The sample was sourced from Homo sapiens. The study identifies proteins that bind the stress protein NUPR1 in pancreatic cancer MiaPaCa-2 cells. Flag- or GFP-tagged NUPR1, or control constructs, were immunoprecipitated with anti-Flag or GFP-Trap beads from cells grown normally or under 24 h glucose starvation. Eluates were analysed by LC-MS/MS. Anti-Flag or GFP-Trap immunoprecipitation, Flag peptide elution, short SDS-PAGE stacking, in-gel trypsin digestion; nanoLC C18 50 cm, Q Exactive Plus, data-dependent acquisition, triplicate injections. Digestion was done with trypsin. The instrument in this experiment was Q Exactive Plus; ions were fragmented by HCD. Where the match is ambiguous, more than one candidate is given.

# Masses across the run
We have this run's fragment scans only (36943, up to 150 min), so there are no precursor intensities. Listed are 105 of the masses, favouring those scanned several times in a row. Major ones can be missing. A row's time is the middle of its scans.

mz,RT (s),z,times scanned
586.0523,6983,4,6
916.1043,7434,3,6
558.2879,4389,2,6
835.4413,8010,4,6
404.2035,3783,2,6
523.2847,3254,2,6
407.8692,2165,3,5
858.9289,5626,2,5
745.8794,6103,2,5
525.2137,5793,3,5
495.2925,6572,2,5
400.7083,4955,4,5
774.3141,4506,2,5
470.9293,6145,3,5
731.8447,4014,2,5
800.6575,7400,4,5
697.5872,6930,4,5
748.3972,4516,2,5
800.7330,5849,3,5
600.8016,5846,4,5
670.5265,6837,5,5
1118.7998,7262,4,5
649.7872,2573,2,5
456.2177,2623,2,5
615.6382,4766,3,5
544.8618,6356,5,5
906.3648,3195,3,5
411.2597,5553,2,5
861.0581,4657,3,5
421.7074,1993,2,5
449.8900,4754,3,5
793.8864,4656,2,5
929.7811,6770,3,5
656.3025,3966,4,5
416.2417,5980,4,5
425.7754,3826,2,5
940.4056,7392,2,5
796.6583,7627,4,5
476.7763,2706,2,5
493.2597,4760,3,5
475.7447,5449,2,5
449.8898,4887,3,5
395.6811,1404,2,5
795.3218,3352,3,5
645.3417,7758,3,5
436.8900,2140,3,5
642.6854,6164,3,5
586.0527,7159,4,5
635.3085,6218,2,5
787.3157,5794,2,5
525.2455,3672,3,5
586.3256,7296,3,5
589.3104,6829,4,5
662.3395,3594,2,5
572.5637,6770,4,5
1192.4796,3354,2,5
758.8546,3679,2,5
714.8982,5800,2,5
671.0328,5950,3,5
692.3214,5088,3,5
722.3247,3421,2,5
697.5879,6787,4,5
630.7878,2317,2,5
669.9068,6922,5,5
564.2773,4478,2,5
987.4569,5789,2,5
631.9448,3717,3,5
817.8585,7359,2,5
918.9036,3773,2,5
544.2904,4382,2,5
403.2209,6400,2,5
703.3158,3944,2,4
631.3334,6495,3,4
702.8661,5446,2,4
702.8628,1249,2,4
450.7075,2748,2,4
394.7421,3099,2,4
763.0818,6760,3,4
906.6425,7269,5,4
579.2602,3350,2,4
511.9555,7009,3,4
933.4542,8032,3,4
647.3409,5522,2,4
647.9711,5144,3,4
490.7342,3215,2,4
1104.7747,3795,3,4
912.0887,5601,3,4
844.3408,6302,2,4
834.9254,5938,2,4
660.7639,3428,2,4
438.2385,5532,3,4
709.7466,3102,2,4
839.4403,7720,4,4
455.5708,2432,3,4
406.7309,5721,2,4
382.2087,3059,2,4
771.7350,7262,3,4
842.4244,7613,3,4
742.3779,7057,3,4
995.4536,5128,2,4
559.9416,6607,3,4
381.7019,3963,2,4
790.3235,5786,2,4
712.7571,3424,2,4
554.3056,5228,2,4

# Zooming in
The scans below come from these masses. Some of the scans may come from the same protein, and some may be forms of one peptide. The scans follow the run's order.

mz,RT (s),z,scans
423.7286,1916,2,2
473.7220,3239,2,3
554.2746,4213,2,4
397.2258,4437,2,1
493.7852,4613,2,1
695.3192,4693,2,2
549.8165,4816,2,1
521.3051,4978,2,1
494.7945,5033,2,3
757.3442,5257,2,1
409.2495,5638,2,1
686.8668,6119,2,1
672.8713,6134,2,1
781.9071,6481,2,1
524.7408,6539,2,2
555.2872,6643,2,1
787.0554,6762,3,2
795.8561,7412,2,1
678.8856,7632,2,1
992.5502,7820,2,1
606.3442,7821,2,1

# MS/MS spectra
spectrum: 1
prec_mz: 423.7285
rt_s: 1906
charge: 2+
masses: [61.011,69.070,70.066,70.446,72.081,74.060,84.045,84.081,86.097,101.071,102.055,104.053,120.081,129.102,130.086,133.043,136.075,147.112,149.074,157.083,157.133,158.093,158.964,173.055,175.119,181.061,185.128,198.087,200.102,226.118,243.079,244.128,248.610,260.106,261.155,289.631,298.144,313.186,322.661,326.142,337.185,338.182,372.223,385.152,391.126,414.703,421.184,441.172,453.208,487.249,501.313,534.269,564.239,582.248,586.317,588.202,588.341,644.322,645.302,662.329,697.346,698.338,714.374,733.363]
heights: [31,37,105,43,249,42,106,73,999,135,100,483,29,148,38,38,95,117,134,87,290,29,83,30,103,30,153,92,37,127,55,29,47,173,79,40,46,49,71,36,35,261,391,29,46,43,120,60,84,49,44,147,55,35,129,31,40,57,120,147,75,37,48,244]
Assignments: y1+ 147.112 | y2+ 261.155 | y3+ 421.184 | y4+ 534.269 | y5+ 662.329 | y6+ 733.363 | b2+ 185.128 | b3+ 313.186 | y1-H2O+ 129.102 | y1-NH3+ 130.086 | y2-NH3+ 244.128 | y5-NH3+ 645.302 | a2+ 157.133 | immonium Q-NH3 84.045 | immonium K-NH3 84.081 | immonium L/I 86.097 | immonium Q 101.071 | immonium C(cam) 133.043
Peptide call: IAQLC[+57.0215]NK
Probability correct: 0.99

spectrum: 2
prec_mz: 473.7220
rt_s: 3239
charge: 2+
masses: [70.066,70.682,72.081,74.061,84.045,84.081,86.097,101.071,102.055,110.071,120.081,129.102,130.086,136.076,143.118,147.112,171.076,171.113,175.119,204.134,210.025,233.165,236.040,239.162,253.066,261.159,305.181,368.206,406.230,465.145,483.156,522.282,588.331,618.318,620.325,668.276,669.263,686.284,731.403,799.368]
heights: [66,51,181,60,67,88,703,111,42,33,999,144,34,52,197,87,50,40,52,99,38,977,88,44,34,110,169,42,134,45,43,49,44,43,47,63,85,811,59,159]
Assignments: no assignments
Peptide call: no peptide assigned

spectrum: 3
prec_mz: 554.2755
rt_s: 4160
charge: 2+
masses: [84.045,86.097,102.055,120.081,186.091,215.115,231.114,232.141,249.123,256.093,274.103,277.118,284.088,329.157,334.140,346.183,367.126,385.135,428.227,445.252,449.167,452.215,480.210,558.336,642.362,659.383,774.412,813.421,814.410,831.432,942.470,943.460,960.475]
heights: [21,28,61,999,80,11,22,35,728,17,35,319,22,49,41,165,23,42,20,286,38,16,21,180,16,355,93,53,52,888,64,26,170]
Assignments: y5+ 558.336 | y8+ 831.432 | y9+ 960.475 | b2+ 277.118 | y8-H2O+ 813.421 | y8-NH3+ 814.410 | y9-H2O+ 942.470 | y9-NH3+ 943.460 | a2+ 249.123 | internal DTG-H2O 256.093 | internal DTG 274.103 | immonium E-H2O 84.045 | immonium E 102.055 | immonium F 120.081
Peptide call: FEDTGGPTRK
Probability correct: 0.80
Could also be: FEDGTGPTRK, probability 0.10

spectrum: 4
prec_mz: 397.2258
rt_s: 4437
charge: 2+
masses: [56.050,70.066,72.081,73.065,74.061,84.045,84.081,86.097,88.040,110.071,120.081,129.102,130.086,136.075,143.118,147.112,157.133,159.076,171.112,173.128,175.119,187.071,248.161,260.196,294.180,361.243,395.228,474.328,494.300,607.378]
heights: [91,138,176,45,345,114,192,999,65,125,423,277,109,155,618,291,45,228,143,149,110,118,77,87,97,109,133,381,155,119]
Assignments: y1+ 147.112 | y2+ 248.161 | y3+ 395.228 | y4+ 494.300 | y5+ 607.378 | b2+ 187.071 | y1-H2O+ 129.102 | y1-NH3+ 130.086 | a1+ 88.040 | a2+ 159.076 | immonium V 72.081 | immonium T 74.061 | immonium K-NH3 84.081 | immonium L/I 86.097 | immonium F 120.081
Peptide call: DAIVFTK
Probability correct: 0.95

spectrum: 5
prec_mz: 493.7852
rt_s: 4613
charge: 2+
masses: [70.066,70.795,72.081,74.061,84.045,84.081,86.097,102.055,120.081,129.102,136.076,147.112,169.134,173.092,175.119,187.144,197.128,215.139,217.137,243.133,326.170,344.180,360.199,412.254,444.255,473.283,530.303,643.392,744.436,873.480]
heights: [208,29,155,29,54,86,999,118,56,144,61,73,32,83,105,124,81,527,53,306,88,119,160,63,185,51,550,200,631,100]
Assignments: y1+ 175.119 | y3+ 360.199 | y4+ 473.283 | y5+ 530.303 | y6+ 643.392 | y7+ 744.436 | y8+ 873.480 | b2+ 243.133 | b3+ 344.180 | b3-H2O+ 326.170 | a2+ 215.139 | immonium T 74.061 | immonium E-H2O 84.045 | immonium L/I 86.097 | immonium E 102.055
Peptide call: LETLGIGQR
Probability correct: 0.99

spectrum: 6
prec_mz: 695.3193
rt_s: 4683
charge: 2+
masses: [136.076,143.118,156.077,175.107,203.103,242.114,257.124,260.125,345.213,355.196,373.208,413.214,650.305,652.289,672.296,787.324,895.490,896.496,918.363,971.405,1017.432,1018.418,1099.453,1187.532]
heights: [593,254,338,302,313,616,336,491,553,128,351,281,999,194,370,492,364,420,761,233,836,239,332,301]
Assignments: y1+ 156.077 | y2+ 257.124 | y4+ 413.214 | y7+ 672.296 | y8+ 787.324 | y9+ 918.363 | y10+ 1017.432 | y12+ 1187.532 | b2+ 203.103 | b3+ 260.125 | b4+ 373.208 | b3-H2O+ 242.114 | b4-H2O+ 355.196 | a2+ 175.107 | a4+ 345.213
Peptide call: TTGIVMDSGDGVTH
Probability correct: 0.99

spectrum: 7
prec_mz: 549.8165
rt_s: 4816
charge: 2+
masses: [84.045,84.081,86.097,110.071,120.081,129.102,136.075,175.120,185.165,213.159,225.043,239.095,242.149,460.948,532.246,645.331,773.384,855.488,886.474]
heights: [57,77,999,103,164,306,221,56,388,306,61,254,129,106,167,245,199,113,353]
Assignments: y1+ 175.120 | y4+ 532.246 | y5+ 645.331 | y6+ 773.384 | y7+ 886.474 | b2+ 213.159 | a2+ 185.165 | internal LQ 242.149 | immonium Q-NH3 84.045 | immonium L/I 86.097
Peptide call: IVLQID[+57.0215]NAR
Probability correct: 0.70

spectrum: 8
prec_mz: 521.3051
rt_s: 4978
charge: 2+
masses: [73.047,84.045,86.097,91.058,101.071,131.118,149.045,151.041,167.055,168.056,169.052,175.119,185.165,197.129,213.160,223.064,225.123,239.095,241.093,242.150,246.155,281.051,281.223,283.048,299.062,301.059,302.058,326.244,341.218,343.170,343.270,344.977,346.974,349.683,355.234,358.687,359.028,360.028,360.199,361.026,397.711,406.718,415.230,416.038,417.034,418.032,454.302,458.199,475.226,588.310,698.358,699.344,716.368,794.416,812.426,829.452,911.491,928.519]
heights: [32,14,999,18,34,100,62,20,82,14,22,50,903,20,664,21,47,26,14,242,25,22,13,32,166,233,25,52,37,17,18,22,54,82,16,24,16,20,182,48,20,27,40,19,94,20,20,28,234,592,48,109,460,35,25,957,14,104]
Assignments: y1+ 175.119 | y2+ 246.155 | y3+ 360.199 | y4+ 475.226 | y5+ 588.310 | y6+ 716.368 | y6++ 358.687 | y7+ 829.452 | y7++ 415.230 | y8+ 928.519 | b2+ 213.160 | b3+ 326.244 | b4+ 454.302 | y3-NH3+ 343.170 | y4-NH3+ 458.199 | y6-H2O+ 698.358 | y6-NH3+ 699.344 | y6-H2O++ 349.683 | y7-NH3+ 812.426 | y7-NH3++ 406.718 | y8-NH3+ 911.491 | a2+ 185.165 | internal LQ 242.150 | internal VLQ 341.218 | internal LQI 355.234 | immonium Q-NH3 84.045 | immonium L/I 86.097 | immonium Q 101.071
Peptide call: IVLQIDNAR
Probability correct: 0.99

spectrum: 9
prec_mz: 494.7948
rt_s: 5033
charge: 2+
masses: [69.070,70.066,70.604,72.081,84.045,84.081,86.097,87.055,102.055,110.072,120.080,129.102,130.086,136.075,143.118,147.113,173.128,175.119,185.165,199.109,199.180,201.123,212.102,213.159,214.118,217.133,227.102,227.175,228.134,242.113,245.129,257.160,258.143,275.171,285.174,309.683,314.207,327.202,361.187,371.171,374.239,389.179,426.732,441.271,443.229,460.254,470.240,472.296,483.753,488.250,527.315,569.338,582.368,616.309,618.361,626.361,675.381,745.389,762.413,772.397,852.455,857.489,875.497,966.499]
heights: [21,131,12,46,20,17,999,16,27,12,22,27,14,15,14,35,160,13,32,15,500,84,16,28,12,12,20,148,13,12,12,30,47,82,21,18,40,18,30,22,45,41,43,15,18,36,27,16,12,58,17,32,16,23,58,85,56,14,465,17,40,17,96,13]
Assignments: y1+ 147.113 | y2+ 275.171 | y3+ 374.239 | y5+ 618.361 | y5++ 309.683 | y6+ 675.381 | y7+ 762.413 | y8+ 875.497 | b2+ 227.175 | b3+ 314.207 | y1-H2O+ 129.102 | y1-NH3+ 130.086 | y2-H2O+ 257.160 | y2-NH3+ 258.143 | y7-NH3+ 745.389 | y8-H2O+ 857.489 | a2+ 199.180 | internal LS-CO 173.128 | internal LS 201.123 | internal PF-CO 217.133 | internal VQ 228.134 | internal SGP 242.113 | internal PF 245.129 | internal SGPF 389.179 | immonium P 70.066 | immonium V 72.081 | immonium Q-NH3 84.045 | immonium K-NH3 84.081 | immonium L/I 86.097 | immonium F 120.080
Peptide call: ILSGPFVQK
Probability correct: 0.99

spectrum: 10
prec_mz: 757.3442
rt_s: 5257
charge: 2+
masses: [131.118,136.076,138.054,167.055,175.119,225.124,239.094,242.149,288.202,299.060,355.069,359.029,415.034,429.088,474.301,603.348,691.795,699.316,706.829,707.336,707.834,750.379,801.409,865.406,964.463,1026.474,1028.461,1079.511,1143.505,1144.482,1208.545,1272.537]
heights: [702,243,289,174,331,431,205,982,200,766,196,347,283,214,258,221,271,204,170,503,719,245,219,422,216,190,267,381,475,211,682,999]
Assignments: y1+ 175.119 | y2+ 288.202 | y4+ 474.301 | y5+ 603.348 | y6+ 750.379 | y7+ 865.406 | y8+ 1028.461 | y9+ 1143.505 | y10+ 1272.537 | b2+ 242.149 | y7-CH4SO+ 801.409 | y10-CH4SO+ 1208.545 | y11-H2O++ 691.795 | b2-NH3+ 225.124 | immonium Y 136.076
Peptide call: LQEDYDM[+15.9949]ESVLR
Probability correct: 0.99

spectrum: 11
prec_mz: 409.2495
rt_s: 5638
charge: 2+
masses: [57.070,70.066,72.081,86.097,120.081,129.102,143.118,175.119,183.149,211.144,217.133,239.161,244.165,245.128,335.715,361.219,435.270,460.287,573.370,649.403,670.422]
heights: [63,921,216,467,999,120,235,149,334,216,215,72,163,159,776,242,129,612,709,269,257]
Assignments: y1+ 175.119 | y3+ 361.219 | y4+ 460.287 | y5+ 573.370 | y6+ 670.422 | y6++ 335.715 | b2+ 245.128 | a2+ 217.133 | internal PL-CO 183.149 | internal PL 211.144 | immonium P 70.066 | immonium V 72.081 | immonium L/I 86.097 | immonium F 120.081
Peptide call: FPLVSVR
Probability correct: 0.99

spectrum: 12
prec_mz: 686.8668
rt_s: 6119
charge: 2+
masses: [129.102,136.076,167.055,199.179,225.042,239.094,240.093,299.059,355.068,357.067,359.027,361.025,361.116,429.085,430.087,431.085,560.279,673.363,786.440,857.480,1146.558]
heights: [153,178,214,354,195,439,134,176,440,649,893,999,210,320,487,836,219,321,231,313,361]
Assignments: y5+ 560.279 | y6+ 673.363 | y7+ 786.440 | y8+ 857.480 | y10+ 1146.558 | a2+ 199.179 | internal C[+57.0215]EA 361.116
Peptide call: LIC[+57.0215]EALIEQGAR
Probability correct: 0.90

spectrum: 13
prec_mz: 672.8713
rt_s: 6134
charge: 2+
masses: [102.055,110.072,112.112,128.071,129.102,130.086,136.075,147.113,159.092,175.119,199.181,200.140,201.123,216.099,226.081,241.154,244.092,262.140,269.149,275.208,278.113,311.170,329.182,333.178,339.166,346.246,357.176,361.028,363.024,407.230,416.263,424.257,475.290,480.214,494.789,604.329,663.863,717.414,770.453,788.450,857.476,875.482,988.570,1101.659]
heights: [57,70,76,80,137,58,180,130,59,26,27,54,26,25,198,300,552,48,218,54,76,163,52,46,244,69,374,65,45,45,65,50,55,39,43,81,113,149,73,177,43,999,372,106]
Assignments: y1+ 147.113 | y2+ 275.208 | y3+ 346.246 | y4+ 475.290 | y5+ 604.329 | y6+ 717.414 | y7+ 788.450 | y8+ 875.482 | y9+ 988.570 | y9++ 494.789 | y10+ 1101.659 | b2+ 244.092 | b3+ 357.176 | y1-H2O+ 129.102 | y1-NH3+ 130.086 | y7-H2O+ 770.453 | y8-H2O+ 857.476 | b2-H2O+ 226.081 | b3-H2O+ 339.166 | a1+ 102.055 | a2+ 216.099 | a3+ 329.182 | p-H2O++ 663.863 | internal AK 200.140 | internal IS 201.123
Peptide call: ENLISALEEAKK
Probability correct: 0.99

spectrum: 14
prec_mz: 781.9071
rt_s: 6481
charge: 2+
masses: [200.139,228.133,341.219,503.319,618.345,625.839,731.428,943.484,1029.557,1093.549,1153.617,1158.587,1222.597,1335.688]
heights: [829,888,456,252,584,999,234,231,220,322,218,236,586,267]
Assignments: y5+ 503.319 | y6+ 618.345 | y7+ 731.428 | y10+ 1093.549 | y11+ 1222.597 | y12+ 1335.688 | b2+ 228.133 | b3+ 341.219 | y10-CH4SO+ 1029.557 | a2+ 200.139
Peptide call: NLIESM[+15.9949]QIN[+0.9840]GSVLK
Probability correct: 0.90

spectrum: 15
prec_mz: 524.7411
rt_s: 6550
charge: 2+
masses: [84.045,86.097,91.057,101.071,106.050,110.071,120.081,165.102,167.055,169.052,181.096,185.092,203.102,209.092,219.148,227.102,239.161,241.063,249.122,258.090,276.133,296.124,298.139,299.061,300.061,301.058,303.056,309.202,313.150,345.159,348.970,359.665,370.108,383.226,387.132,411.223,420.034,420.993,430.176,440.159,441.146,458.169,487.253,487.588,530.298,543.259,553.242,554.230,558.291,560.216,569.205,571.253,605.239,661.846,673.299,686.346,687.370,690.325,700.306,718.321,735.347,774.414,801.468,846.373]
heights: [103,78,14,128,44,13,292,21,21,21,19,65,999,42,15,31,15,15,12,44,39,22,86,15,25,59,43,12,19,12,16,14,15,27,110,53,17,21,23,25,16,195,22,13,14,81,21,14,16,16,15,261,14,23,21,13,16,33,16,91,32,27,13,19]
Assignments: y1+ 106.050 | y2+ 203.102 | b2+ 258.090 | b3+ 387.132 | b4+ 458.169 | b5+ 571.253 | b6+ 718.321 | b7+ 846.373 | y2-H2O+ 185.092 | y3-H2O+ 313.150 | b4-H2O+ 440.159 | b5-H2O+ 553.242 | b6-H2O+ 700.306 | a4+ 430.176 | a5+ 543.259 | a6+ 690.325 | internal PE-H2O 209.092 | internal PE 227.102 | internal FQ 276.133 | internal PEA 298.139 | internal PEAI 411.223 | internal PEAIF 558.291 | internal PEAIFQ 686.346 | immonium E-H2O 84.045 | immonium L/I 86.097 | immonium Q 101.071 | immonium F 120.081
Peptide call: C[+57.0215]PEAIFQPS
Probability correct: 0.50
Could also be: C[+57.0215]PEALFQPS, probability 0.50

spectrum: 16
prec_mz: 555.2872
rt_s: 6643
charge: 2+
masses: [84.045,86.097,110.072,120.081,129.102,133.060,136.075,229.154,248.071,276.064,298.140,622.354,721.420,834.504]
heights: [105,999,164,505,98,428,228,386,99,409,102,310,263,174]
Assignments: y5+ 622.354 | y6+ 721.420 | y7+ 834.504 | b2+ 276.064 | y1-H2O+ 129.102 | a2+ 248.071 | immonium Q-NH3 84.045 | immonium L/I 86.097 | immonium F 120.081
Peptide call: DC[+57.0215]LVLQSFK
Probability correct: 0.90

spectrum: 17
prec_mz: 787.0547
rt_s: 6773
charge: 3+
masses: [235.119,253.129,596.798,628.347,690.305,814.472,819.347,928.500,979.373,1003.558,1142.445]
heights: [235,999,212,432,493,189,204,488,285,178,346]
Assignments: y6+ 690.305 | y7+ 819.347 | y8+ 979.373 | y9+ 1142.445 | b10+ 1003.558
Peptide call: KLAIQAYGASIVYC[+57.0215]EPSDESR at M+2
Probability correct: 0.90

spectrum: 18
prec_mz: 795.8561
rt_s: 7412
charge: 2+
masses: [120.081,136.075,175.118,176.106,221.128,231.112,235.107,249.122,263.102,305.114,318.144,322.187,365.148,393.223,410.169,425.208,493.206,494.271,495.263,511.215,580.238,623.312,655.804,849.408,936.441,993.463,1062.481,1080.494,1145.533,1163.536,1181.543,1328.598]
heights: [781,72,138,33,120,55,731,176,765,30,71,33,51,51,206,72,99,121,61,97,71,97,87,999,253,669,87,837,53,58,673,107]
Assignments: y1+ 175.118 | y2+ 322.187 | y3+ 393.223 | y4+ 494.271 | y5+ 623.312 | y7+ 849.408 | y7++ 425.208 | y8+ 936.441 | y9+ 993.463 | y10+ 1080.494 | y11+ 1181.543 | y12+ 1328.598 | b2+ 263.102 | b3+ 410.169 | b4+ 511.215 | y10-H2O+ 1062.481 | y11-H2O+ 1163.536 | y12-H2O++ 655.804 | b4-H2O+ 493.206 | b5-H2O+ 580.238 | a2+ 235.107 | internal FT-CO 221.128 | internal FT-H2O 231.112 | internal FT 249.122 | immonium F 120.081
Peptide call: DFFTSGSPEETAFR
Probability correct: 0.99

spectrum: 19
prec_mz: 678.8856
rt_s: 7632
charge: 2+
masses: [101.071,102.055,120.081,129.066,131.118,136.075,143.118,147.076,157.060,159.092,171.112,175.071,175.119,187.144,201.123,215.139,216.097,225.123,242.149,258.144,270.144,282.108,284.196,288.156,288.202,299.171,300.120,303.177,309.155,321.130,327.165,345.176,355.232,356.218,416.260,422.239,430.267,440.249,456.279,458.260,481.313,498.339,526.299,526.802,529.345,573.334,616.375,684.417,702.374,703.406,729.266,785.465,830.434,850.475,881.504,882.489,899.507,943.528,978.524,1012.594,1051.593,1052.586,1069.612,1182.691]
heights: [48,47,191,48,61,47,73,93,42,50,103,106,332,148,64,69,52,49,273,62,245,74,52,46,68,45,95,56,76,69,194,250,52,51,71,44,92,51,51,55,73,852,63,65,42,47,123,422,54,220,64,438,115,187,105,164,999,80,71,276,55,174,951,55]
Assignments: y1+ 175.119 | y2+ 288.202 | y4+ 498.339 | y5+ 684.417 | y6+ 785.465 | y7+ 899.507 | y8+ 1012.594 | y9+ 1069.612 | y10+ 1182.691 | b2+ 175.071 | b3+ 288.156 | b4+ 345.176 | b5+ 458.260 | y4-NH3+ 481.313 | y7-H2O+ 881.504 | y7-NH3+ 882.489 | y9-H2O+ 1051.593 | y9-NH3+ 1052.586 | y9-H2O++ 526.299 | b2-H2O+ 157.060 | b3-H2O+ 270.144 | b4-H2O+ 327.165 | b5-H2O+ 440.249 | a2+ 147.076 | a5+ 430.267 | internal IG-CO 143.118 | internal IG 171.112 | internal SI 201.123 | internal NT 216.097 | internal SIG 258.144 | internal IGL 284.196 | immonium W 159.092 | y9-H2O++ isotope 526.802
Peptide call: SSIGLNTWPIIR
Probability correct: 0.99

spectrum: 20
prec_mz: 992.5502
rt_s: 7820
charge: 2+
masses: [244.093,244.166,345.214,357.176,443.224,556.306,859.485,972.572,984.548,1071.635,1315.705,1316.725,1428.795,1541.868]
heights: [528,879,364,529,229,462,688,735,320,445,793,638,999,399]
Assignments: y2+ 244.166 | y3+ 345.214 | y8+ 859.485 | y9+ 972.572 | y10+ 1071.635 | y12+ 1315.705 | y13+ 1428.795 | y14+ 1541.868 | b4+ 443.224 | b5+ 556.306 | internal NE 244.093 | internal NEI 357.176
Peptide call: AKNEILDEVISLSQVTPK
Probability correct: 0.90

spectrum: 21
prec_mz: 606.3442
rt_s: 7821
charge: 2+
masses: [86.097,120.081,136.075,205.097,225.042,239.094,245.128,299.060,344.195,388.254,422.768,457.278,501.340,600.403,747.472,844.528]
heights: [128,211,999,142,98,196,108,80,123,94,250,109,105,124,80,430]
Assignments: y4+ 388.254 | y5+ 501.340 | y6+ 600.403 | y7+ 747.472 | y8+ 844.528 | y8++ 422.768 | b2+ 205.097 | internal PF 245.128 | internal PFV 344.195 | internal PFVI 457.278 | immonium L/I 86.097 | immonium F 120.081 | immonium Y 136.075
Peptide call: FGYPFVIIAGK
Probability correct: 0.99

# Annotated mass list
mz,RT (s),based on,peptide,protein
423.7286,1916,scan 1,IAQLC[+57.0215]NK,GART
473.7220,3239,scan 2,unknown,-
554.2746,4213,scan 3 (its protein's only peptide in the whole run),FEDTGGPTRK (uncertain),"PGBD5, if the peptide is right (rests on one peptide)"
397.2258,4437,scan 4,DAIVFTK,MORC3 (or a close relative)
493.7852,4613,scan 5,LETLGIGQR,MAT2B
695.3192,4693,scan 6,TTGIVMDSGDGVTH,ACTB (or a close relative)
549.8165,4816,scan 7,IVLQID[+57.0215]NAR (uncertain),"KRT18 (or a close relative), if the peptide is right"
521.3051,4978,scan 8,IVLQIDNAR,KRT18 (or a close relative)
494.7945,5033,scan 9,ILSGPFVQK,GART
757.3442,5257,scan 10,LQEDYDM[+15.9949]ESVLR,SERPINB9
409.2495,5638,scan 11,FPLVSVR,FLAD1
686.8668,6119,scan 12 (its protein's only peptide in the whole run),LIC[+57.0215]EALIEQGAR,ANKRD50 (rests on one peptide)
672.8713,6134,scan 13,ENLISALEEAKK,GART
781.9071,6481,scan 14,NLIESM[+15.9949]QIN[+0.9840]GSVLK,GART
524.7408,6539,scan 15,C[+57.0215]PEAIFQPS (I or L uncertain),ACTB (or a close relative)
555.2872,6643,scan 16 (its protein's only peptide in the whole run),DC[+57.0215]LVLQSFK,PIP5K1A (or a close relative) (rests on one peptide)
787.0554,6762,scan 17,KLAIQAYGASIVYC[+57.0215]EPSDESR at M+2,SRR
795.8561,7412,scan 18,DFFTSGSPEETAFR,OPA1
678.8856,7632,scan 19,SSIGLNTWPIIR,SRR
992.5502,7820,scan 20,AKNEILDEVISLSQVTPK,OPA1
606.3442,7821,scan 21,FGYPFVIIAGK,PARS2

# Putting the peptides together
- Scans 1, 9, 13 and 14: 4 peptides of Trifunctional purine biosynthetic protein adenosine-3 (GART, P22102). These scans cover residues 394-405, 502-508, 780-793 and 898-906 of its 1010 residues.
- Scans 6 and 15: 2 peptides of Actin, cytoplasmic 1 (ACTB, P60709). These scans cover residues 148-161 and 257-265 of its 375 residues. Each could also come from a close relative.
- Scans 17 and 19: 2 peptides of Serine racemase (SRR, Q9GZT4). These scans cover residues 115-135 and 242-253 of its 340 residues.
- Scans 18 and 20: 2 peptides of Dynamin-like GTPase OPA1, mitochondrial (OPA1, O60313). These scans cover residues 181-194 and 597-614 of its 960 residues.